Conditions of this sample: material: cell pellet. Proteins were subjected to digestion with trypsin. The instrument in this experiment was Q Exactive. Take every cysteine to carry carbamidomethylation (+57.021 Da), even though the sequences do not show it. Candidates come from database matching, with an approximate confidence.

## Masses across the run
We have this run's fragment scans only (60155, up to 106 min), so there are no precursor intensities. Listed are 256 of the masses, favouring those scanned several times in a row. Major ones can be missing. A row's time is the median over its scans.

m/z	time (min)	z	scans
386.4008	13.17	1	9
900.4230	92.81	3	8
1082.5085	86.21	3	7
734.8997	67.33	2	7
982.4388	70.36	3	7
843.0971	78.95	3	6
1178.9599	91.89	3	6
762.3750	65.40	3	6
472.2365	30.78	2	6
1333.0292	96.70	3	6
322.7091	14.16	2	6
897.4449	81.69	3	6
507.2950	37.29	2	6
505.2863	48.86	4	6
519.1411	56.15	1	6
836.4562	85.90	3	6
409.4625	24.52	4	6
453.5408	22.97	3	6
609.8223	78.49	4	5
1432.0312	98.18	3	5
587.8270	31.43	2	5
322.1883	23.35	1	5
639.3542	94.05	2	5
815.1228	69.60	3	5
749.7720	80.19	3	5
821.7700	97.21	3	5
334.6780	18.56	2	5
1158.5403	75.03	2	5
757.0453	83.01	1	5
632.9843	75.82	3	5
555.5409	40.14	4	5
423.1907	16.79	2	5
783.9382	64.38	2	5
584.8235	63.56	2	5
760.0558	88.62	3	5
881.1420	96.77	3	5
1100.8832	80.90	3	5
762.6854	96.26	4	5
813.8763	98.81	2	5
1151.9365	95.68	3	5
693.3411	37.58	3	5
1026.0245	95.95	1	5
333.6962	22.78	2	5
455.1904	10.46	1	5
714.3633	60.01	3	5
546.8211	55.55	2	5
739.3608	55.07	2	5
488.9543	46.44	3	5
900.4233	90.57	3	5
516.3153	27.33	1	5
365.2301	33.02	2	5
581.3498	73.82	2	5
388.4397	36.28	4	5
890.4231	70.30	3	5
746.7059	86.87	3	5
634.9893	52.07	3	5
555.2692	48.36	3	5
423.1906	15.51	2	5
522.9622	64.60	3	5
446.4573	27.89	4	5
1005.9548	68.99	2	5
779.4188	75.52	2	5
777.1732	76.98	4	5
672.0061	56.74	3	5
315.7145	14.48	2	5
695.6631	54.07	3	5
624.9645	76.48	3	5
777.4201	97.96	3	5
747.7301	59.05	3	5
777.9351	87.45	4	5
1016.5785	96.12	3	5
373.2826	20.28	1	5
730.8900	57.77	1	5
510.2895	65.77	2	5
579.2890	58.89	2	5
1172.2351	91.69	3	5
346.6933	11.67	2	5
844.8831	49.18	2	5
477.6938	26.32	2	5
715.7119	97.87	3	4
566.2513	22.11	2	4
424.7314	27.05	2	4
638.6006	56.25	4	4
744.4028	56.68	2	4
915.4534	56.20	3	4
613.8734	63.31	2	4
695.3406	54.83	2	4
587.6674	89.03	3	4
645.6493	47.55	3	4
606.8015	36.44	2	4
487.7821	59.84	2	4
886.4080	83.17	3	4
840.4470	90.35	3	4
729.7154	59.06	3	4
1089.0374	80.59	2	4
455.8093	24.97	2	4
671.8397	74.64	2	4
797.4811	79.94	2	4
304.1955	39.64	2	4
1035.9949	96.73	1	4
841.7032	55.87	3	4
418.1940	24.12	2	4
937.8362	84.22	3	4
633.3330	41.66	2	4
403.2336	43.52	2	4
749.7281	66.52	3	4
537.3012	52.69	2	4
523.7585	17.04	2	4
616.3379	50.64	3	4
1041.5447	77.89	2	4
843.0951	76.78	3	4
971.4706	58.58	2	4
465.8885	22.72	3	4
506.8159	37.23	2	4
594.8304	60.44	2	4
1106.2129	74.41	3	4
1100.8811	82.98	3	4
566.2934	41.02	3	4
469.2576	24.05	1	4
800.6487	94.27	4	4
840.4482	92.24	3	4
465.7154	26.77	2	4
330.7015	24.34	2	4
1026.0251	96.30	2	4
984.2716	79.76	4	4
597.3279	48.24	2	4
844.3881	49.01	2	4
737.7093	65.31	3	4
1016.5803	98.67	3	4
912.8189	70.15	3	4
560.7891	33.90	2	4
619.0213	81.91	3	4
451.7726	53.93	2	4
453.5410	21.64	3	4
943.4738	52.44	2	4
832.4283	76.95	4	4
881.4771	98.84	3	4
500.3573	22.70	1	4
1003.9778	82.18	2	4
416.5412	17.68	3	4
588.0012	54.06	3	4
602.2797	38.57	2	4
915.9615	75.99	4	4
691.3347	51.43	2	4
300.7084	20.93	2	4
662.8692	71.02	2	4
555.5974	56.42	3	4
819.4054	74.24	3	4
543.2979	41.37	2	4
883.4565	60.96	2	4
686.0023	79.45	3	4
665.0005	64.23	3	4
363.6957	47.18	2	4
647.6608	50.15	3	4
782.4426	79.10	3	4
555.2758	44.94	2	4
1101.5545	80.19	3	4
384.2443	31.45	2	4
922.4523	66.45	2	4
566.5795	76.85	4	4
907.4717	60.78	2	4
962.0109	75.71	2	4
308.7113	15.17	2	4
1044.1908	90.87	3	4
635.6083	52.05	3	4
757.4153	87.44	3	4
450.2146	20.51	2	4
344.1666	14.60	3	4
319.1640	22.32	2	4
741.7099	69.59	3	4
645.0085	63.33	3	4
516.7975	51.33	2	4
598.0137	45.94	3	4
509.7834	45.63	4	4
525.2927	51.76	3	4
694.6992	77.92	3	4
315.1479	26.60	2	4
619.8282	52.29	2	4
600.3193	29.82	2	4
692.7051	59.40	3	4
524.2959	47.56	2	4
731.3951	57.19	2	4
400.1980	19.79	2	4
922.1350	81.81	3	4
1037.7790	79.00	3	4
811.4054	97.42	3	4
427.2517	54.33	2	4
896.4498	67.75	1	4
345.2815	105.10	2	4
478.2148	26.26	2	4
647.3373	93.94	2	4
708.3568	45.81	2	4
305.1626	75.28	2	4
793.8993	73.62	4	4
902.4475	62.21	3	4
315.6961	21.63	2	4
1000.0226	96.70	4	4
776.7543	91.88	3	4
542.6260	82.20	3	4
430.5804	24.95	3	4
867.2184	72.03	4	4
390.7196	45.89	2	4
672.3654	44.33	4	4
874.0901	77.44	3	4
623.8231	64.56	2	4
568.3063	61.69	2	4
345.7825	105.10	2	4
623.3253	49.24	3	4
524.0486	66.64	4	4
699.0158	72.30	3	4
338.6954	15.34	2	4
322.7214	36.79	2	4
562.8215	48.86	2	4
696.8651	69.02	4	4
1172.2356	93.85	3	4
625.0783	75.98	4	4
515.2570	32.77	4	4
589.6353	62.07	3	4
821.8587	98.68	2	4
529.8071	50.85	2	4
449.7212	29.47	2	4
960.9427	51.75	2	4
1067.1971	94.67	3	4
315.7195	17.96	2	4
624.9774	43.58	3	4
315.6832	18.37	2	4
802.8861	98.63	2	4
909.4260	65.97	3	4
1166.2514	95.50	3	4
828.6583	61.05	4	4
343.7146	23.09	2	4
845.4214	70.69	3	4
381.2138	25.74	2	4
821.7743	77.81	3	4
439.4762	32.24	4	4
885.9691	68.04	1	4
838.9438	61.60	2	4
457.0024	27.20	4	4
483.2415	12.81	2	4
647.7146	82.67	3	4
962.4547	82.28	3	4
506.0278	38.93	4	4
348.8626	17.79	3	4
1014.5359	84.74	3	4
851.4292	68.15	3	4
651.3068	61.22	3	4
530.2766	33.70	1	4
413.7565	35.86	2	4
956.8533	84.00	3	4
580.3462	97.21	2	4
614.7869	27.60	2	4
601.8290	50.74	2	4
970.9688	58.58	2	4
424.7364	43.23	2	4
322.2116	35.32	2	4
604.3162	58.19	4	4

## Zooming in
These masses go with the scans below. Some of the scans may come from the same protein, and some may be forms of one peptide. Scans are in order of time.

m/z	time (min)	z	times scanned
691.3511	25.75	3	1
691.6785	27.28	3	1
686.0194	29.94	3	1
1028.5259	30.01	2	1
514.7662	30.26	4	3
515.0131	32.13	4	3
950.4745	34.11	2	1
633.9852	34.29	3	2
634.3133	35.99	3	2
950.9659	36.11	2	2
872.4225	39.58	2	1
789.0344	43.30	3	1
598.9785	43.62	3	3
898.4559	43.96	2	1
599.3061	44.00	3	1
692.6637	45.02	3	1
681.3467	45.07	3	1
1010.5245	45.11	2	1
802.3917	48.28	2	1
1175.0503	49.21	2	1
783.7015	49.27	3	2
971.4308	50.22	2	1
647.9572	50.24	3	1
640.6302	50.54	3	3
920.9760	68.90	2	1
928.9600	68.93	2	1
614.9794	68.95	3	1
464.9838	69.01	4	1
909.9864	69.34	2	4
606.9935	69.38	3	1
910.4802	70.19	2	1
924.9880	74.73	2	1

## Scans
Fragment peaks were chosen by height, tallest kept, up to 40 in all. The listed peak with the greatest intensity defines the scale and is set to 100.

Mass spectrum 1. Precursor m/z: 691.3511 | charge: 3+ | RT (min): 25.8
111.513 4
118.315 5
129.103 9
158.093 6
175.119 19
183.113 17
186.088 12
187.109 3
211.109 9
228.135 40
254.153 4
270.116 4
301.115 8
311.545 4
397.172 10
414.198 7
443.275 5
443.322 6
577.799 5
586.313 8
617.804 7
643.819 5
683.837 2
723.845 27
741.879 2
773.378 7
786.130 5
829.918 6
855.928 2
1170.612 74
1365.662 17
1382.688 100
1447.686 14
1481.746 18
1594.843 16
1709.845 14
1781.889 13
Fragment annotation:
175.119,y1
617.804,y10 2+
723.845,y12 2+
773.378,y13 2+
829.918,y14 2+
228.135,b2
414.198,b4
158.093,y1-NH3
1170.612,y10-CH4SO
1382.688,y12-CH4SO
1481.746,y13-CH4SO
1594.843,y14-CH4SO
211.109,b2-NH3
397.172,b4-NH3
301.115,internal NAD
Hits:
1) LNADIVPDKNGNM[Oxidation]TQNRR: high, 90%

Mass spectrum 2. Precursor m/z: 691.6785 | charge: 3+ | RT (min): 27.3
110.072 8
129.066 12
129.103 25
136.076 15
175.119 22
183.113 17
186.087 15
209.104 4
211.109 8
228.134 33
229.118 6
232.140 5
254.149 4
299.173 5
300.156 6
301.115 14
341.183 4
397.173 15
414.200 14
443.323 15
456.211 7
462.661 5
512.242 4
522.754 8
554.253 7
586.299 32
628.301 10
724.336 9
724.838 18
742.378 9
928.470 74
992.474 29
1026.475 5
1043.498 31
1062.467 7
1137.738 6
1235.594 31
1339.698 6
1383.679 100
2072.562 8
Compared with scan 1, the neutral mass is about 0.98 Da heavier. Shared peaks include scan 1's b2, b4 and y1. Shifted by that mass, divided by the ion's charge: that scan's y12 2+ to 724.336.
Fragment annotation:
175.119,y1
992.474,y8
554.253,y9 2+
1235.594,y10
724.336,y12 2+
228.134,b2
299.173,b3
414.200,b4
928.470,y8-CH4SO
1043.498,y9-CH4SO
1383.679,y12-CH4SO
211.109,b2-NH3
397.173,b4-NH3
300.156,internal ADI
301.115,internal NAD
341.183,internal PDK
456.211,internal PDKN[Deamidated]
Hits:
1) LNADIVPDKN[Deamidated]GNM[Oxidation]TQNRR: high, 85%

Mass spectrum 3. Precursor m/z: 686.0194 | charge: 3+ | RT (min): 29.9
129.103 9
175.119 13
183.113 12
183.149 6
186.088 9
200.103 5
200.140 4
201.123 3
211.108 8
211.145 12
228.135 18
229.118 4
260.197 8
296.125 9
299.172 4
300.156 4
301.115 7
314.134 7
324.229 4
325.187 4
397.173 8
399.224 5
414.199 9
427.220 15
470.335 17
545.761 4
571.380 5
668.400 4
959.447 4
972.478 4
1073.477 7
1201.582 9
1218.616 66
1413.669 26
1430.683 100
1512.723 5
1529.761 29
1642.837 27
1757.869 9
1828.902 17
Against scan 1, the neutral mass is about 16.00 Da lighter. The peaks in common include scan 1's b2, b4 and y1.
Fragment annotation:
175.119,y1
545.761,y9 2+
1218.616,y10
1430.683,y12
1529.761,y13
1642.837,y14
1757.869,y15
1828.902,y16
228.135,b2
299.172,b3
414.199,b4
959.447,y8-NH3
1073.477,y9-NH3
1201.582,y10-NH3
1413.669,y12-NH3
1512.723,y13-NH3
211.108,b2-NH3
397.173,b4-NH3
200.140,a2
186.088,internal NA
201.123,internal DI-CO
229.118,internal DI
300.156,internal ADI
301.115,internal NAD
399.224,internal ADIV
Hits:
1) LNADIVPDKNGNMTQNRR: high, 90%

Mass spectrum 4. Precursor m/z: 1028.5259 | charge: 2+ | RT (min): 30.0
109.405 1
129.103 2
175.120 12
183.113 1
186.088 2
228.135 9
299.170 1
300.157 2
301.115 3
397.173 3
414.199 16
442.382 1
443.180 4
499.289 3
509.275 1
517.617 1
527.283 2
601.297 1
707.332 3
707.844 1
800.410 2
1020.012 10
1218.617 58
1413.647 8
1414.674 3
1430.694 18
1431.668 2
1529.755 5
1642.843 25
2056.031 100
Same neutral mass as scan 3, at another charge and at about the same time. Recurring here: that scan's b2, b3, b4, y1, y10, y12, y13 and y14.
Fragment annotation:
175.120,y1
1218.617,y10
1430.694,y12
1529.755,y13
1642.843,y14
228.135,b2
299.170,b3
414.199,b4
527.283,b5
601.297,y10-NH3 2+
1413.647,y12-NH3
707.332,y12-NH3 2+
397.173,b4-NH3
509.275,b5-H2O
499.289,a5
1020.012,precursor-NH3 2+
2056.031,precursor
186.088,internal NA
300.157,internal ADI
301.115,internal NAD
Hits:
1) LNADIVPDKNGNMTQNRR: high, 90%

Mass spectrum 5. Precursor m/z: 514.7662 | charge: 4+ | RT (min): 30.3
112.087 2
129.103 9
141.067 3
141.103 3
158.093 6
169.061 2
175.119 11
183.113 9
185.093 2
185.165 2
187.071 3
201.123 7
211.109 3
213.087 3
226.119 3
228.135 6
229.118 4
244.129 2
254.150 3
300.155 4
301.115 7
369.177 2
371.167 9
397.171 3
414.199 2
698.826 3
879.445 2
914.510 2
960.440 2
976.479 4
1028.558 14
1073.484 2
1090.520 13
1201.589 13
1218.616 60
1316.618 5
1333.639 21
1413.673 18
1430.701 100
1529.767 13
The same neutral mass as scan 3, in a different charge state and at about the same time. Shared peaks include scan 3's b2, b4, y1, y10, y12 and y13.
Fragment annotation:
175.119,y1
976.479,y8
1090.520,y9
1218.616,y10
1333.639,y11
1430.701,y12
1529.767,y13
879.445,y15 2+
228.135,b2
414.199,b4
158.093,y1-NH3
1073.484,y9-NH3
1201.589,y10-NH3
1316.618,y11-NH3
1413.673,y12-NH3
211.109,b2-NH3
397.171,b4-NH3
185.093,internal PD-CO
187.071,internal AD
201.123,internal DI-CO
213.087,internal PD
229.118,internal DI
244.129,internal DK
300.155,internal ADI
301.115,internal NAD
112.087,immonium R-NH3
Hits:
1) LNADIVPDKNGNMTQNRR: very high, 99%

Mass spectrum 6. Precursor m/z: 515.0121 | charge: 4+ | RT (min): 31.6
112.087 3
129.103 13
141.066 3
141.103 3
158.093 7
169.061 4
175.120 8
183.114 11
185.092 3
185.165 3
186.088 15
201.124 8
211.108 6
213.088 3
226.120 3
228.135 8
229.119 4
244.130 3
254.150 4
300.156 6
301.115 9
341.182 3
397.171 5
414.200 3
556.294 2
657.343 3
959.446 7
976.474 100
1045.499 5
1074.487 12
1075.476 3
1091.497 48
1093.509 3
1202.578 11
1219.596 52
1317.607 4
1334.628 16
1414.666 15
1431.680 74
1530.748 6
Compared with scan 4, this peptide measures about 0.98 Da heavier. The peaks in common include that scan's b2, b4 and y1. Moved by the same mass: scan 4's y10 to 1219.596, y12 to 1431.680, y13 to 1530.748.
Fragment annotation:
175.120,y1
976.474,y8
1091.497,y9
1219.596,y10
1334.628,y11
1431.680,y12
1530.748,y13
228.135,b2
414.200,b4
158.093,y1-NH3
556.294,y4-NH3
657.343,y5-NH3
959.446,y8-NH3
1202.578,y10-NH3
1317.607,y11-NH3
211.108,b2-NH3
397.171,b4-NH3
185.092,internal PD-CO
186.088,internal NA
201.124,internal DI-CO
213.088,internal PD
229.119,internal DI
244.130,internal DK
300.156,internal ADI
301.115,internal NAD
341.182,internal PDK
112.087,immonium R-NH3
Hits:
1) LNADIVPDKN[Deamidated]GNMTQNRR: high, 95%

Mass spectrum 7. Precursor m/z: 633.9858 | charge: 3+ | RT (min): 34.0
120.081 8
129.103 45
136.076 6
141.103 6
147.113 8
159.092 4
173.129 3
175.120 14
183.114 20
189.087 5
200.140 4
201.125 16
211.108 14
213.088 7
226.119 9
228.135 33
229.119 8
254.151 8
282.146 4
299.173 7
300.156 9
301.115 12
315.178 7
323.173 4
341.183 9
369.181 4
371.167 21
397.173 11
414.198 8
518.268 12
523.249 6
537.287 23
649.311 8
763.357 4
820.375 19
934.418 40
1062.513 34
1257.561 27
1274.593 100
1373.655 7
Relative to scan 5, this peptide measures about 156.10 Da lighter. Recurring here: scan 5's b2, b4 and y1. Shifted by that mass: that scan's y8 to 820.375 (y7 here), y9 to 934.418 (y8 here), y10 to 1062.513 (y9 here), y12 to 1274.593 (y11 here), y13 to 1373.655 (y12 here).
Fragment annotation:
175.120,y1
518.268,y4
649.311,y5
763.357,y6
820.375,y7
934.418,y8
1062.513,y9
1274.593,y11
1373.655,y12
228.135,b2
299.173,b3
414.198,b4
523.249,y9-NH3 2+
1257.561,y11-NH3
211.108,b2-NH3
282.146,b3-NH3
397.173,b4-NH3
200.140,a2
201.125,internal DI-CO
213.088,internal PD
229.119,internal DI
300.156,internal ADI
301.115,internal NAD
341.183,internal PDK
Hits:
1) LNADIVPDKNGNMTQNR: very high, 99%

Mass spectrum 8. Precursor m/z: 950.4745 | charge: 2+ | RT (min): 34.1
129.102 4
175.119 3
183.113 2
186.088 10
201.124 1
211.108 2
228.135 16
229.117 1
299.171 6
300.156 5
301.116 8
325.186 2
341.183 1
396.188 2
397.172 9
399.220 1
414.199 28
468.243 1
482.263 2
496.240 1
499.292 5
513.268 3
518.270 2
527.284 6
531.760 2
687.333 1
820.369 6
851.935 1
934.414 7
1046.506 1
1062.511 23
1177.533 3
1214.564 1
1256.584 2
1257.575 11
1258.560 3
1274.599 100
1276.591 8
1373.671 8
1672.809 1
Same neutral mass as scan 7, in a different charge state and at about the same time. Recurring here: scan 7's b4, y1, y4, y7, y8, y9, y11 and y12.
Fragment annotation:
175.119,y1
518.270,y4
820.369,y7
934.414,y8
1062.511,y9
531.760,y9 2+
1177.533,y10
1274.599,y11
1373.671,y12
687.333,y12 2+
1672.809,y15
228.135,b2
299.171,b3
414.199,b4
527.284,b5
1256.584,y11-H2O
1257.575,y11-NH3
211.108,b2-NH3
396.188,b4-H2O
397.172,b4-NH3
499.292,a5
186.088,internal NA
201.124,internal DI-CO
229.117,internal DI
300.156,internal ADI
301.116,internal NAD
341.183,internal PDK
Hits:
1) LNADIVPDKNGNMTQNR: very high, 99%

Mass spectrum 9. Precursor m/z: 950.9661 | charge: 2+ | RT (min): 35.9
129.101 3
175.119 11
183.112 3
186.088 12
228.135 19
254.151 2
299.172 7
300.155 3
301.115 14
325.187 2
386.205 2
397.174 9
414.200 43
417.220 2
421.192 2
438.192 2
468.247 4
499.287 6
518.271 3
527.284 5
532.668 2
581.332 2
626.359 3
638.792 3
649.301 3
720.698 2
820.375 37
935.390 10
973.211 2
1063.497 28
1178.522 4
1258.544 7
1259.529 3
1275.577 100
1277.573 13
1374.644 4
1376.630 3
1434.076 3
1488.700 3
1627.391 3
Compared with scan 7, the neutral mass is about 0.98 Da heavier. Recurring here: scan 7's b2, b3, b4, y1, y4 and y7. Moved by the same mass: that scan's y9 to 1063.497, y11 to 1275.577, y12 to 1374.644.
Fragment annotation:
175.119,y1
417.220,y3
518.271,y4
820.375,y7
1063.497,y9
1178.522,y10
1275.577,y11
1374.644,y12
228.135,b2
299.172,b3
414.200,b4
527.284,b5
1258.544,y11-NH3
397.174,b4-NH3
386.205,a4
499.287,a5
186.088,internal NA
300.155,internal ADI
301.115,internal NAD
Hits:
1) LNADIVPDKN[Deamidated]GNMTQNR: very high, 98%

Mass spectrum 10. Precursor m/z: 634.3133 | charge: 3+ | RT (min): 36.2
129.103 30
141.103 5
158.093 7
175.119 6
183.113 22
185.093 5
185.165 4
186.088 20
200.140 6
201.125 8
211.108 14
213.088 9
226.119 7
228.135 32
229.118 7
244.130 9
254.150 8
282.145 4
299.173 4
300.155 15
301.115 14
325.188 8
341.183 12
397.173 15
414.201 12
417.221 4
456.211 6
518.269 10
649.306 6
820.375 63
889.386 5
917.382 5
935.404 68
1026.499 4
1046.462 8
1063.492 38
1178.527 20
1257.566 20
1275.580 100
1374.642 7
Same neutral mass as scan 9, at another charge and at about the same time. The peaks in common include that scan's y1, y3, y4, y7, y9, y10, y11 and y12.
Fragment annotation:
175.119,y1
417.221,y3
518.269,y4
649.306,y5
820.375,y7
935.404,y8
1063.492,y9
1178.527,y10
1275.580,y11
1374.642,y12
228.135,b2
299.173,b3
414.201,b4
158.093,y1-NH3
917.382,y8-H2O
1046.462,y9-NH3
1257.566,y11-H2O
211.108,b2-NH3
282.145,b3-NH3
397.173,b4-NH3
200.140,a2
185.093,internal PD-CO
186.088,internal NA
201.125,internal DI-CO
213.088,internal PD
229.118,internal DI
244.130,internal DK
300.155,internal ADI
301.115,internal NAD
341.183,internal PDK
456.211,internal PDKN[Deamidated]
Hits:
1) LNADIVPDKN[Deamidated]GNMTQNR: very high, 99%

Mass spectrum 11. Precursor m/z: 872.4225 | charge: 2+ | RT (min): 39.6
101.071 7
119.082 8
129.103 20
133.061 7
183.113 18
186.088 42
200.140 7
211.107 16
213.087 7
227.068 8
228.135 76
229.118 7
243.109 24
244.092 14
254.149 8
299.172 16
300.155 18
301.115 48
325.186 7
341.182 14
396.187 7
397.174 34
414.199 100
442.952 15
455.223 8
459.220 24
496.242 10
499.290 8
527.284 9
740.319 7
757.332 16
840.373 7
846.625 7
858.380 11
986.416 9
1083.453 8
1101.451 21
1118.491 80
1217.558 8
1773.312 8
Against scan 8, the neutral mass is about 156.10 Da lighter. Recurring here: that scan's b2, b3, b4 and b5. Shifted by that mass: scan 8's y11 to 1118.491 (y10 here), y12 to 1217.558 (y11 here).
Fragment annotation:
133.061,y1
1118.491,y10
1217.558,y11
228.135,b2
299.172,b3
414.199,b4
527.284,b5
243.109,y2-H2O
244.092,y2-NH3
211.107,b2-NH3
396.187,b4-H2O
397.174,b4-NH3
200.140,a2
499.290,a5
186.088,internal NA
213.087,internal PD
229.118,internal DI
300.155,internal ADI
301.115,internal NAD
341.182,internal PDK
455.223,internal PDKN
101.071,immonium Q
Hits:
1) LNADIVPDKNGNMTQN: high, 90%

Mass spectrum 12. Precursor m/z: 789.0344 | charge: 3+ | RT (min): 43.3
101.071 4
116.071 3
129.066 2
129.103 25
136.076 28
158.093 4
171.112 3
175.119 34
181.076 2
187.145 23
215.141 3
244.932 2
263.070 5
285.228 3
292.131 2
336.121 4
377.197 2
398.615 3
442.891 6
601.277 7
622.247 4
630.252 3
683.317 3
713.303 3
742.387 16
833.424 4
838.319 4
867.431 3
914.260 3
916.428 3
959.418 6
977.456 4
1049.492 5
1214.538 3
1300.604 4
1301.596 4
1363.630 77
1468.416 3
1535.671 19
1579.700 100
Fragment annotation:
175.119,y1
377.197,y3
833.424,y7
1049.492,y9
215.141,b2
959.418,b18 2+
158.093,y1-NH3
622.247,b5-H2O
977.456,b10-H2O
187.145,a2
336.121,internal DYG
101.071,immonium Q
136.076,immonium Y
Hits:
1) TIM[Oxidation]DYGAVAGASYTDEQKAAMR: high, 90%

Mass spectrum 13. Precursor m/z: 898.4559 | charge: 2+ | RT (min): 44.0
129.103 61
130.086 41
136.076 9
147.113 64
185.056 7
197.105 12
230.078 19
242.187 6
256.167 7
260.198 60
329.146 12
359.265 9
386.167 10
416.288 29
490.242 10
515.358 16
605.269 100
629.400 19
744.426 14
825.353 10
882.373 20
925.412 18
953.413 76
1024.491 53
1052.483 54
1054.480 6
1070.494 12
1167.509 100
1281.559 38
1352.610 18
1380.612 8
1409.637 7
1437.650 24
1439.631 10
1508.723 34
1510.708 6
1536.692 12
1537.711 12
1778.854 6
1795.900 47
Fragment annotation:
147.113,y1
260.198,y2
359.265,y3
416.288,y4
515.358,y5
629.400,y6
744.426,y7
490.242,b4
605.269,b5
825.353,b7
882.373,b8
953.413,b9
1052.483,b10
1167.509,b11
1281.559,b12
1380.612,b13
1437.650,b14
129.103,y1-H2O
130.086,y1-NH3
242.187,y2-H2O
197.105,b2-NH3
1024.491,a10
1795.900,precursor
230.078,internal N[Deamidated]N
256.167,internal VGV
329.146,internal VN[Deamidated]N
386.167,internal N[Deamidated]NVG
136.076,immonium Y
Hits:
1) GRFEDGYGAVN[Deamidated]NVGVIK: very high, 99%

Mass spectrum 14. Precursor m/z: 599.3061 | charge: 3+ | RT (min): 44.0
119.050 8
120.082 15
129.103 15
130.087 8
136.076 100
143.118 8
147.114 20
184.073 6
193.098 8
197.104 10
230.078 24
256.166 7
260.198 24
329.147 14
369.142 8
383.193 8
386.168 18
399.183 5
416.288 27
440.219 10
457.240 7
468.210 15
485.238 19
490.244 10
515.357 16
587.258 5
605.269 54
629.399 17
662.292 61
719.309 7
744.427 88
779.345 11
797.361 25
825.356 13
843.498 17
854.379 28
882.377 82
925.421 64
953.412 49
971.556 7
Same neutral mass as scan 13, in a different charge state and at about the same time. Recurring here: scan 13's b8, b9, y1, y2, y4, y5, y6 and y7.
Fragment annotation:
147.114,y1
260.198,y2
416.288,y4
515.357,y5
629.399,y6
744.427,y7
843.498,y8
971.556,y10
490.244,b4
605.269,b5
662.292,b6
825.356,b7
882.377,b8
953.412,b9
129.103,y1-H2O
130.087,y1-NH3
197.104,b2-NH3
587.258,b5-H2O
468.210,b9-H2O 2+
797.361,a7
854.379,a8
925.421,a9
230.078,internal N[Deamidated]N
256.166,internal VGV
329.147,internal VN[Deamidated]N
386.168,internal N[Deamidated]NVG
120.082,immonium F
136.076,immonium Y
Hits:
1) GRFEDGYGAVN[Deamidated]NVGVIK: high, 90%
2) GRFEDGYGAVNN[Deamidated]VGVIK: very low, 5%
The site of the modification is ambiguous.

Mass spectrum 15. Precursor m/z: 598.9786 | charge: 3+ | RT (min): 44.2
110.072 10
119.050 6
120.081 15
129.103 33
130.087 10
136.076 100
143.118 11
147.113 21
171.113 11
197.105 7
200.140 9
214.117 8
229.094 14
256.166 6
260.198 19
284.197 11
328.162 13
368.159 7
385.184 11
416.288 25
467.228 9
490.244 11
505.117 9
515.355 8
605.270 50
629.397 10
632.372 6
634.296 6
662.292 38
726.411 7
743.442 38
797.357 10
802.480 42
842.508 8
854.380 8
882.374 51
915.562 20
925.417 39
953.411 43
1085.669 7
Relative to scan 14, the neutral mass is about 0.98 Da lighter. Shared peaks include scan 14's b6, b8, b9, y1, y2, y4, y5 and y6. Moved by the same mass: that scan's y7 to 743.442, y8 to 842.508.
Fragment annotation:
147.113,y1
260.198,y2
416.288,y4
515.355,y5
629.397,y6
743.442,y7
842.508,y8
490.244,b4
605.270,b5
662.292,b6
882.374,b8
953.411,b9
129.103,y1-H2O
130.087,y1-NH3
726.411,y7-NH3
197.105,b2-NH3
634.296,a6
854.380,a8
925.417,a9
229.094,internal NN
256.166,internal VGV
328.162,internal VNN
385.184,internal NNVG
120.081,immonium F
136.076,immonium Y
Hits:
1) GRFEDGYGAVNNVGVIK: very high, 99%
Likely interfering peptide: IGIIGLETVRK (2+), giving b2 171.113, b3 284.197, y5 632.372, y7 802.480, y8 915.562, y10 1085.669

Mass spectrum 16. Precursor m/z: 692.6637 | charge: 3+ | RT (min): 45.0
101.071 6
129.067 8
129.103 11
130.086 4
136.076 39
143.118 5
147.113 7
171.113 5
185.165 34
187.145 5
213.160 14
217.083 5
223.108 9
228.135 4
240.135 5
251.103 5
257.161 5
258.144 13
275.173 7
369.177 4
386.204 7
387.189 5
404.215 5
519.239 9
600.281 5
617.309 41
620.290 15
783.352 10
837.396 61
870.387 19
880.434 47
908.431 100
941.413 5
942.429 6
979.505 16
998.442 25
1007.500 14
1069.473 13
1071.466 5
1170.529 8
Fragment annotation:
147.113,y1
275.173,y2
404.215,y3
519.239,y4
620.290,y5
783.352,y6
870.387,y7
941.413,y8
998.442,y9
1069.473,y10
617.309,b5
837.396,b7
908.431,b8
1007.500,b9
129.103,y1-H2O
130.086,y1-NH3
257.161,y2-H2O
258.144,y2-NH3
386.204,y3-H2O
387.189,y3-NH3
600.281,b5-NH3
880.434,a8
979.505,a9
129.067,internal GA
143.118,internal AV-CO
171.113,internal AV
217.083,internal TD
223.108,internal SY-CO
228.135,internal GAV
251.103,internal SY
101.071,immonium Q
136.076,immonium Y
Hits:
1) RTIMDYGAVAGASYTDEQK: very high, 99%

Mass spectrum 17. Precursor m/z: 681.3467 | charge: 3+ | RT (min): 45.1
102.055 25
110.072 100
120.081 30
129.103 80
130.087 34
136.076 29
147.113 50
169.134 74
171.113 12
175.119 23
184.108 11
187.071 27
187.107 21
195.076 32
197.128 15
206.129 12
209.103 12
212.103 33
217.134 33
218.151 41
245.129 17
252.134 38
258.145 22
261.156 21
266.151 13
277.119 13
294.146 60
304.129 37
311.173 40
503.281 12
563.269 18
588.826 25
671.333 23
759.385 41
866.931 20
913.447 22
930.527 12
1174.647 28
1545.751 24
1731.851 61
Fragment annotation:
147.113,y1
218.151,y2
563.269,y5
759.385,y7
1545.751,y15
1731.851,y17
212.103,b2
311.173,b3
129.103,y1-H2O
130.087,y1-NH3
195.076,b2-NH3
294.146,b3-NH3
184.108,a2
169.134,internal PV-CO
171.113,internal VA
187.107,internal VS
197.128,internal PV
209.103,internal HA
258.145,internal SVA
102.055,immonium E
110.072,immonium H
Hits:
1) NPVSVAVSHAVEAPVSEEAK plus a sodium ion in place of a proton (+21.982 Da), site not determined: low, 40%

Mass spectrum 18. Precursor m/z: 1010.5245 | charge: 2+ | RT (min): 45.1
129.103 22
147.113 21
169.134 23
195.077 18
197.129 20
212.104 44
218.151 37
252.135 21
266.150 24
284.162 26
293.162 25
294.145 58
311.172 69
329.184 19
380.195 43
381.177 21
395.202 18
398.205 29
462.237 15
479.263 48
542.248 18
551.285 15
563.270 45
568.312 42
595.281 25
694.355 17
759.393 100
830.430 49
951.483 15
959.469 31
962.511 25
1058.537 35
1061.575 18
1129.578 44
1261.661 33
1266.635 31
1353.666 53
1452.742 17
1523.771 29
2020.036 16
Fragment annotation:
147.113,y1
218.151,y2
563.270,y5
759.393,y7
830.430,y8
959.469,y9
1058.537,y10
1129.578,y11
1266.635,y12
1353.666,y13
1452.742,y14
1523.771,y15
212.104,b2
311.172,b3
398.205,b4
568.312,b6
962.511,b10
1061.575,b11
1261.661,b13
129.103,y1-H2O
329.184,y3-H2O
195.077,b2-NH3
293.162,b3-H2O
294.145,b3-NH3
380.195,b4-H2O
381.177,b4-NH3
479.263,b5-H2O
551.285,b6-NH3
2020.036,precursor
169.134,internal PV-CO
197.129,internal PV
266.150,internal PVS-H2O
284.162,internal PVS
542.248,internal PVSEE
Hits:
1) NPVSVAVSHAVEAPVSEEAK: very high, 99%

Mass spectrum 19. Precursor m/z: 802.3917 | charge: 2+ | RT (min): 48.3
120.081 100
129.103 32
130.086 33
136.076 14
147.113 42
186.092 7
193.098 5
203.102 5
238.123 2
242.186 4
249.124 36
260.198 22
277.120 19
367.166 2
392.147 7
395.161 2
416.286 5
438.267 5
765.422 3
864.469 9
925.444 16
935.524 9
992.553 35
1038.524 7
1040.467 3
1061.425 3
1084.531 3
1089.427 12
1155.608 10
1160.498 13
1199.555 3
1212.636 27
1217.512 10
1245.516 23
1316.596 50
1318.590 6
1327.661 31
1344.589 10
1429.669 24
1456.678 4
Fragment annotation: no ion series assigned
Hits: unknown

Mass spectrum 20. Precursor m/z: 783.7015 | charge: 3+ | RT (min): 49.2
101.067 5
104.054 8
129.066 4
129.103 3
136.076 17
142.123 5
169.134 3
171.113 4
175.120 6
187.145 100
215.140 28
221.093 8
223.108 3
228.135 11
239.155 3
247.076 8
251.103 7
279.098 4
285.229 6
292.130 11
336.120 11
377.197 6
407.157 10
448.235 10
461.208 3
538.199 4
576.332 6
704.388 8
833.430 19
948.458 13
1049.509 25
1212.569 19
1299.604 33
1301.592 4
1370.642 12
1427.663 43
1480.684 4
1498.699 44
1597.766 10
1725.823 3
Compared with scan 12, this peptide measures about 16.00 Da lighter. Shared peaks include that scan's b2, y1, y3, y7 and y9.
Fragment annotation:
175.120,y1
377.197,y3
448.235,y4
576.332,y5
704.388,y6
833.430,y7
948.458,y8
1049.509,y9
1212.569,y10
1299.604,y11
1370.642,y12
1427.663,y13
1498.699,y14
1597.766,y15
1725.823,y17
215.140,b2
461.208,b4
1480.684,y14-H2O
187.145,a2
129.066,internal GA
171.113,internal AV
221.093,internal YG
223.108,internal SY-CO
228.135,internal GAV
247.076,internal MD
251.103,internal SY
279.098,internal DY
292.130,internal YGA
336.120,internal DYG
407.157,internal DYGA
104.054,immonium M
136.076,immonium Y
Hits:
1) TIMDYGAVAGASYTDEQKAAMR: very high, 99%

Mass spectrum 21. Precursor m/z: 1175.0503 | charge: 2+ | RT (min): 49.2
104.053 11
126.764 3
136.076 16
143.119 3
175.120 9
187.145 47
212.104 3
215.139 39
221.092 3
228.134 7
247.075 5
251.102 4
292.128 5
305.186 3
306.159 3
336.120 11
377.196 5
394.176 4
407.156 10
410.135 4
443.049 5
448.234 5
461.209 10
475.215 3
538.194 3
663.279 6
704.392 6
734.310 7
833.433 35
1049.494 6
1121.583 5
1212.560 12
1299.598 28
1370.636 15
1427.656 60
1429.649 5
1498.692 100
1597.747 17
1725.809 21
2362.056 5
The same neutral mass as scan 20, at another charge and at about the same time. The peaks in common include scan 20's y9, y10, y11, y12, y13, y14, y15 and y17.
Fragment annotation:
175.120,y1
306.159,y2
377.196,y3
448.234,y4
704.392,y6
833.433,y7
1049.494,y9
1212.560,y10
1299.598,y11
1370.636,y12
1427.656,y13
1498.692,y14
1597.747,y15
1725.809,y17
215.139,b2
461.209,b4
663.279,b6-H2O
734.310,b7-H2O
187.145,a2
221.092,internal YG
228.134,internal GAV
247.075,internal MD
251.102,internal SY
292.128,internal YGA
336.120,internal DYG
407.156,internal DYGA
410.135,internal MDY
104.053,immonium M
136.076,immonium Y
Hits:
1) TIMDYGAVAGASYTDEQKAAMR: very high, 99%

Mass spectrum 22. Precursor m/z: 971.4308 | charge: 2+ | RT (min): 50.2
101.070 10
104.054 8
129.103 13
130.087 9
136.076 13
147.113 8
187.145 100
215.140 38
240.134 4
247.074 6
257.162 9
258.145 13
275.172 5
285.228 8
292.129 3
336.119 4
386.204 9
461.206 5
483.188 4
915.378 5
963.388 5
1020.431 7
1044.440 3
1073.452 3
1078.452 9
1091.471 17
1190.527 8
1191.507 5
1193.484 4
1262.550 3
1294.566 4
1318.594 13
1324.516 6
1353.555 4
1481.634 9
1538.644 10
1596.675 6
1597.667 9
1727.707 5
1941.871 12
Compared with scan 20, the neutral mass is about 407.24 Da lighter. Recurring here: that scan's b2 and b4. Shifted by that mass: that scan's y12 to 963.388 (y8 here), y13 to 1020.431 (y9 here), y14 to 1091.471 (y10 here), y15 to 1190.527 (y11 here), y17 to 1318.594 (y13 here).
Fragment annotation:
147.113,y1
275.172,y2
963.388,y8
1020.431,y9
1091.471,y10
1190.527,y11
1318.594,y13
1481.634,y14
1596.675,y15
1727.707,y16
215.140,b2
461.206,b4
1538.644,b15
129.103,y1-H2O
130.087,y1-NH3
257.162,y2-H2O
258.145,y2-NH3
386.204,y3-H2O
1073.452,y10-H2O
187.145,a2
247.074,internal MD
292.129,internal YGA
336.119,internal DYG
101.070,immonium Q
104.054,immonium M
136.076,immonium Y
1597.667,y15 isotope
Hits:
1) TIMDYGAVAGASYTDEQK with a sodium ion in place of a proton (+21.982 Da) (unlocalised): high, 90%

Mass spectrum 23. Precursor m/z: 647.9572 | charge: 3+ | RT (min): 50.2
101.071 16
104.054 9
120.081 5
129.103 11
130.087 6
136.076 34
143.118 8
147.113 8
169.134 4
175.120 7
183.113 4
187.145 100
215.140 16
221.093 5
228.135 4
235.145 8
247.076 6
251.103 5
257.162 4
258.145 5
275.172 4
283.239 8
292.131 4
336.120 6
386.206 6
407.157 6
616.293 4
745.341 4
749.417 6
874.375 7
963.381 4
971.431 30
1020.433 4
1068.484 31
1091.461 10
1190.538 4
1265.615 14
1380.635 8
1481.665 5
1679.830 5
Fragment annotation:
147.113,y1
275.172,y2
1020.433,y9
1091.461,y10
1190.538,y11
1481.665,y14
215.140,b2
129.103,y1-H2O
130.087,y1-NH3
257.162,y2-H2O
258.145,y2-NH3
386.206,y3-H2O
187.145,a2
971.431,precursor 2+
221.093,internal YG
228.135,internal GAV
247.076,internal MD
251.103,internal SY
292.131,internal YGA
336.120,internal DYG
407.157,internal DYGA
101.071,immonium Q
104.054,immonium M
136.076,immonium Y
Hits:
1) TIMDYGAVAGASYTDEQK plus a sodium ion in place of a proton (+21.982 Da), site not determined: low, 40%

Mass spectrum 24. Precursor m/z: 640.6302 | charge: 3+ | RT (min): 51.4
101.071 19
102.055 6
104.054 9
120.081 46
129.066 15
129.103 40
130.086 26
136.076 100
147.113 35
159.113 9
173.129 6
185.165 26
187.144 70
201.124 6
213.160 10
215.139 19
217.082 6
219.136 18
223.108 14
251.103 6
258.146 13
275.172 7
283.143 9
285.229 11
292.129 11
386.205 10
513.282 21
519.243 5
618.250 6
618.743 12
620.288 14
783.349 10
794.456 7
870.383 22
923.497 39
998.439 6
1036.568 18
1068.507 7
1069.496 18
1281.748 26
Against scan 22, this peptide measures about 21.98 Da lighter. Shared peaks include scan 22's b2, y1 and y2. Moved by the same mass: scan 22's y9 to 998.439, y10 to 1069.496.
Fragment annotation:
147.113,y1
275.172,y2
519.243,y4
620.288,y5
783.349,y6
870.383,y7
998.439,y9
1069.496,y10
215.139,b2
129.103,y1-H2O
130.086,y1-NH3
258.146,y2-NH3
386.205,y3-H2O
187.144,a2
129.066,internal GA
217.082,internal TD
223.108,internal SY-CO
251.103,internal SY
292.129,internal YGA
101.071,immonium Q
102.055,immonium E
104.054,immonium M
136.076,immonium Y
Hits:
1) TIMDYGAVAGASYTDEQK: very high, 99%

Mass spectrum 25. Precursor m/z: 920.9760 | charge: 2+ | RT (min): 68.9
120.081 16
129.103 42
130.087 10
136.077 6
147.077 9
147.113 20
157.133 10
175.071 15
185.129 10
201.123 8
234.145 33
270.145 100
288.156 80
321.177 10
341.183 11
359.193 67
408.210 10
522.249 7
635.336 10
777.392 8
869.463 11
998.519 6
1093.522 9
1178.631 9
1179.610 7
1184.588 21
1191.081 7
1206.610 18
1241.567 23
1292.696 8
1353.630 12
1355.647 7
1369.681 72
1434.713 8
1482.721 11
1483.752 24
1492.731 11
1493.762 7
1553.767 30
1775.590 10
Fragment annotation:
147.113,y1
234.145,y2
321.177,y3
408.210,y4
522.249,y5
635.336,y6
998.519,y9
1184.588,y10
1369.681,y12
1553.767,y14
777.392,y14 2+
175.071,b2
288.156,b3
359.193,b4
1093.522,b10
1206.610,b11
129.103,y1-H2O
130.087,y1-NH3
270.145,b3-H2O
341.183,b4-H2O
147.077,a2
157.133,internal LA-CO
185.129,internal LA
201.123,internal SL
Hits:
1) SSLAIGQWEVILNSSSK and a sodium ion in place of a proton (+21.982 Da), position not fixed by the fragments: high, 90%

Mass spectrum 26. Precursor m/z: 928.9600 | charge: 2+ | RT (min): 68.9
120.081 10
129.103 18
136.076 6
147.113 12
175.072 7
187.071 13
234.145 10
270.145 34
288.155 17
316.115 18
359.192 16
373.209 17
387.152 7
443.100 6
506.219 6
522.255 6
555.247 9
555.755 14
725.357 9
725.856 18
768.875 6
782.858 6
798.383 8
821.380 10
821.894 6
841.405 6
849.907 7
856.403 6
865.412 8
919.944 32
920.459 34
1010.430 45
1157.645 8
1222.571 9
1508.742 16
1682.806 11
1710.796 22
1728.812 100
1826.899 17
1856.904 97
Relative to scan 25, this peptide measures about 15.97 Da heavier. Recurring here: scan 25's b2, b3, b4, y1, y2 and y5. Shifted by that mass: scan 25's b11 to 1222.571.
Fragment annotation:
147.113,y1
234.145,y2
522.255,y5
175.072,b2
288.155,b3
359.192,b4
1010.430,b9
1222.571,b11
1710.796,b16
129.103,y1-H2O
270.145,b3-H2O
1682.806,a16
919.944,precursor-H2O 2+
1856.904,precursor
Hits:
1) SSLAIGQWEVILNSSSK, carrying a calcium ion in place of two protons (+37.947 Da) at an undetermined site: high, 90%

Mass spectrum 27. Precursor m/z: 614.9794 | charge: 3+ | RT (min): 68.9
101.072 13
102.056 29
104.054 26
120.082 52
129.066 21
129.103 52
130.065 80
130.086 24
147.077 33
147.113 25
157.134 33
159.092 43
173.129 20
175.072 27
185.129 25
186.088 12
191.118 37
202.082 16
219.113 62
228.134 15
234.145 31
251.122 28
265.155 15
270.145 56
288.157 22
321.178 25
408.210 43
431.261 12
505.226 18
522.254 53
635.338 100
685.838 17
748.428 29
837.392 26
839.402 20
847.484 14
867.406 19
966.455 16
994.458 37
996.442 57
Compared with scan 25, the neutral mass is about 1.98 Da heavier. Shared peaks include scan 25's b2, b3, y1, y2, y3, y4, y5 and y6.
Fragment annotation:
147.113,y1
234.145,y2
321.178,y3
408.210,y4
522.254,y5
635.338,y6
748.428,y7
847.484,y8
175.072,b2
288.157,b3
996.442,b9
129.103,y1-H2O
130.086,y1-NH3
505.226,y5-NH3
270.145,b3-H2O
147.077,a2
157.134,internal LA-CO
185.129,internal LA
186.088,internal GQ
202.082,internal NS
228.134,internal LN
101.072,immonium Q
159.092,immonium W
Hits:
1) SSLAIGQWEVILNSSSK and an aluminium ion in place of three protons (+23.958 Da), position not fixed by the fragments: high, 90%

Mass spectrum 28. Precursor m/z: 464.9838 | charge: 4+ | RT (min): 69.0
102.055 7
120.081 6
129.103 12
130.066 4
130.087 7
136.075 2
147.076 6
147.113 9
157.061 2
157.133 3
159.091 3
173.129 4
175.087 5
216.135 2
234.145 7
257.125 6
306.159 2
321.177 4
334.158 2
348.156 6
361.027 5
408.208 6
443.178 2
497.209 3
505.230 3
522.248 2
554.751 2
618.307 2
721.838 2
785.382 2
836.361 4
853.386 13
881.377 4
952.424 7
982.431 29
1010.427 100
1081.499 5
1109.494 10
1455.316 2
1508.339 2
The same neutral mass as scan 26, in a different charge state and at about the same time. The peaks in common include scan 26's b9, y1, y2 and y5.
Fragment annotation:
147.113,y1
234.145,y2
321.177,y3
408.208,y4
522.248,y5
785.382,y14 2+
1010.427,b9
1109.494,b10
129.103,y1-H2O
130.087,y1-NH3
216.135,y2-H2O
505.230,y5-NH3
618.307,y6-NH3
157.061,b2-H2O
147.076,a2
982.431,a9
1081.499,a10
159.091,immonium W
Hits:
1) SSLAIGQWEVILNSSSK + a calcium ion in place of two protons (+37.947 Da) (site open): high, 90%

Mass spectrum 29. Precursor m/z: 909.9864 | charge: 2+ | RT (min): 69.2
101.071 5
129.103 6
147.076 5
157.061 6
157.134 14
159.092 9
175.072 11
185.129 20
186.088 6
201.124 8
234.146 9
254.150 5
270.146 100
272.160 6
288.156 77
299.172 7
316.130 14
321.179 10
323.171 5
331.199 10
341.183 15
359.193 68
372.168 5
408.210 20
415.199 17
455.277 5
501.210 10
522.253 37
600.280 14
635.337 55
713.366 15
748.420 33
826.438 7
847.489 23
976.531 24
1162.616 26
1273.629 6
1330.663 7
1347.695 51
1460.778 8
Compared with scan 25, this peptide measures about 21.98 Da lighter. The peaks in common include that scan's b2, b3, b4, y2, y3, y4, y5 and y6. Moved by the same mass: scan 25's y9 to 976.531, y10 to 1162.616, y12 to 1347.695.
Fragment annotation:
234.146,y2
321.179,y3
408.210,y4
522.253,y5
635.337,y6
748.420,y7
847.489,y8
976.531,y9
1162.616,y10
1347.695,y12
1460.778,y13
175.072,b2
288.156,b3
359.193,b4
129.103,y1-H2O
1330.663,y12-NH3
157.061,b2-H2O
270.146,b3-H2O
341.183,b4-H2O
147.076,a2
331.199,a4
157.134,internal LA-CO
185.129,internal LA
186.088,internal GQ
201.124,internal SL
254.150,internal SLA-H2O
272.160,internal SLA
299.172,internal IGQ
316.130,internal WE
372.168,internal GQW
415.199,internal WEV
501.210,internal GQWE
101.071,immonium Q
159.092,immonium W
Hits:
1) SSLAIGQWEVILNSSSK: very high, 99%

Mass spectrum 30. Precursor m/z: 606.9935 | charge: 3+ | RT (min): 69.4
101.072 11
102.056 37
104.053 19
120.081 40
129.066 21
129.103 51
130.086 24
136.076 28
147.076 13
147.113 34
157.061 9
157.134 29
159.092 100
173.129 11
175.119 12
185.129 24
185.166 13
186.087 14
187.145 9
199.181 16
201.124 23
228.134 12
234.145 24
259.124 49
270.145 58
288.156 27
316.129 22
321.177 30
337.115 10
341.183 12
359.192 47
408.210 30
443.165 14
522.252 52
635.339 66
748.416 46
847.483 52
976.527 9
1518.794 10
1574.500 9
The same neutral mass as scan 29, in a different charge state and at about the same time. The peaks in common include scan 29's y2, y3, y4, y5, y6, y7, y8 and y9.
Fragment annotation:
147.113,y1
234.145,y2
321.177,y3
408.210,y4
522.252,y5
635.339,y6
748.416,y7
847.483,y8
976.527,y9
288.156,b3
359.192,b4
129.103,y1-H2O
130.086,y1-NH3
157.061,b2-H2O
270.145,b3-H2O
341.183,b4-H2O
147.076,a2
157.134,internal LA-CO
173.129,internal SL-CO
185.129,internal LA
186.087,internal GQ
201.124,internal SL
228.134,internal LN
316.129,internal WE
101.072,immonium Q
102.056,immonium E
159.092,immonium W
Hits:
1) SSLAIGQWEVILNSSSK: very high, 99%

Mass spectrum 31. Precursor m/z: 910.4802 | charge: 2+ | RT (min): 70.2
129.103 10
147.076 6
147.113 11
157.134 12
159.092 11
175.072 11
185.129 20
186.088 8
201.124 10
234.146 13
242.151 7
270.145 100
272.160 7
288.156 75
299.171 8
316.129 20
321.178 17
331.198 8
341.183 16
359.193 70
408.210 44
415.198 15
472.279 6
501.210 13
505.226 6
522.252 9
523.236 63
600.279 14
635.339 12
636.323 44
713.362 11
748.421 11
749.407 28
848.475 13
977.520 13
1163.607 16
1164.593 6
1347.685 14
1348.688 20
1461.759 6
Against scan 30, the neutral mass is about 0.99 Da heavier. Recurring here: scan 30's b3, b4, y1, y2, y3 and y4. Moved by the same mass: scan 30's y5 to 523.236, y6 to 636.323, y7 to 749.407, y8 to 848.475, y9 to 977.520.
Fragment annotation:
147.113,y1
234.146,y2
321.178,y3
408.210,y4
523.236,y5
636.323,y6
749.407,y7
848.475,y8
977.520,y9
1163.607,y10
1348.688,y12
1461.759,y13
175.072,b2
288.156,b3
359.193,b4
472.279,b5
129.103,y1-H2O
505.226,y5-H2O
270.145,b3-H2O
341.183,b4-H2O
147.076,a2
331.198,a4
157.134,internal LA-CO
185.129,internal LA
186.088,internal GQ
201.124,internal SL
242.151,internal AIG
272.160,internal SLA
299.171,internal IGQ
316.129,internal WE
415.198,internal WEV
501.210,internal GQWE
159.092,immonium W
Hits:
1) SSLAIGQWEVILN[Deamidated]SSSK: very high, 98%

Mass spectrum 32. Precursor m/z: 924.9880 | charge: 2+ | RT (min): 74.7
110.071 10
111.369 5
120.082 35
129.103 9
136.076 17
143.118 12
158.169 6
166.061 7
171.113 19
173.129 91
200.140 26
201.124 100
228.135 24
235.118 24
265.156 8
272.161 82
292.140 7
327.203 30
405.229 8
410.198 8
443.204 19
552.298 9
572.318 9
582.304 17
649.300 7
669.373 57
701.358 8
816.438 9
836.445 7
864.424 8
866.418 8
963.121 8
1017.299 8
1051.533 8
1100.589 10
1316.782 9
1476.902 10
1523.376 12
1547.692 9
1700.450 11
Fragment annotation:
265.156,y2
572.318,y5
669.373,y6
816.438,y7
1100.589,y10
201.124,b2
272.161,b3
173.129,a2
143.118,internal AV-CO
171.113,internal AV
200.140,internal LN-CO
228.135,internal LN
235.118,internal PH
292.140,internal PHG
552.298,internal PHGLF
110.071,immonium H
120.082,immonium F
136.076,immonium Y
Hits:
1) SIAVNTYGLNFPHGLFV: high, 90%

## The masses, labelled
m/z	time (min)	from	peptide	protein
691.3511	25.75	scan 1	LNADIVPDKNGNM[Oxidation]TQNRR	flaA
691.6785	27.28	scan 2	LNADIVPDKN[Deamidated]GNM[Oxidation]TQNRR	flaA
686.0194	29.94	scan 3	LNADIVPDKNGNMTQNRR	flaA
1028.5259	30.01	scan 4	LNADIVPDKNGNMTQNRR	flaA
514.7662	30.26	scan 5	LNADIVPDKNGNMTQNRR	flaA
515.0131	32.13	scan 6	LNADIVPDKN[Deamidated]GNMTQNRR	flaA
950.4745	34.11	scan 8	LNADIVPDKNGNMTQNR	flaA
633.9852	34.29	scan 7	LNADIVPDKNGNMTQNR	flaA
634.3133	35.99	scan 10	LNADIVPDKN[Deamidated]GNMTQNR	flaA
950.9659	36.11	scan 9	LNADIVPDKN[Deamidated]GNMTQNR	flaA
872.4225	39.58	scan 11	LNADIVPDKNGNMTQN	flaA
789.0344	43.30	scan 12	TIM[Oxidation]DYGAVAGASYTDEQKAAMR	flaA
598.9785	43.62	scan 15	GRFEDGYGAVNNVGVIK	flaA
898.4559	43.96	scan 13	GRFEDGYGAVN[Deamidated]NVGVIK	flaA
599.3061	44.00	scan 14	GRFEDGYGAVN[Deamidated]NVGVIK (site uncertain)	flaA
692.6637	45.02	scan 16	RTIMDYGAVAGASYTDEQK	flaA
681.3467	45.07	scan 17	NPVSVAVSHAVEAPVSEEAK plus a sodium ion in place of a proton (+21.982 Da), site not determined (only a guess)	flaA, if the peptide is right
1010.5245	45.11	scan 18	NPVSVAVSHAVEAPVSEEAK	flaA
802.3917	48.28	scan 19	unknown	-
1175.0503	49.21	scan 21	TIMDYGAVAGASYTDEQKAAMR	flaA
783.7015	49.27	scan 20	TIMDYGAVAGASYTDEQKAAMR	flaA
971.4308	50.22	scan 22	TIMDYGAVAGASYTDEQK, carrying a sodium ion in place of a proton (+21.982 Da) at an undetermined site	flaA
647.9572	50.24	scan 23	TIMDYGAVAGASYTDEQK with a sodium ion in place of a proton (+21.982 Da); the site is not settled (only a guess)	flaA, if the peptide is right
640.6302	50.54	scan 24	TIMDYGAVAGASYTDEQK	flaA
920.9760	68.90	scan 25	SSLAIGQWEVILNSSSK with a sodium ion in place of a proton (+21.982 Da) (unlocalised)	flaA
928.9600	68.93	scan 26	SSLAIGQWEVILNSSSK with a calcium ion in place of two protons (+37.947 Da) (unlocalised)	flaA
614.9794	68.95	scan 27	SSLAIGQWEVILNSSSK plus an aluminium ion in place of three protons (+23.958 Da), site not determined	flaA
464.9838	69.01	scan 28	SSLAIGQWEVILNSSSK with a calcium ion in place of two protons (+37.947 Da); the site is not settled	flaA
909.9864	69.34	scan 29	SSLAIGQWEVILNSSSK	flaA
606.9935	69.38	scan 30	SSLAIGQWEVILNSSSK	flaA
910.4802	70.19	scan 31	SSLAIGQWEVILN[Deamidated]SSSK	flaA
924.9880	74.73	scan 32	SIAVNTYGLNFPHGLFV	flaA

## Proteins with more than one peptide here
- Scans 1, 2, 3, 4, 5, 6, 7, 8, 9, 10, 11, 12, 13, 14, 15, 16, 18, 20, 21, 22, 24, 25, 26, 27, 28, 29, 30, 31 and 32: 10 peptides of Flagellar filament outer layer protein (flaA, A0A0B7GZY3, Treponema phagedenis). These scans cover residues 32-108 and 167-200 of its 360 residues. Scans 17 and 23 may belong here too.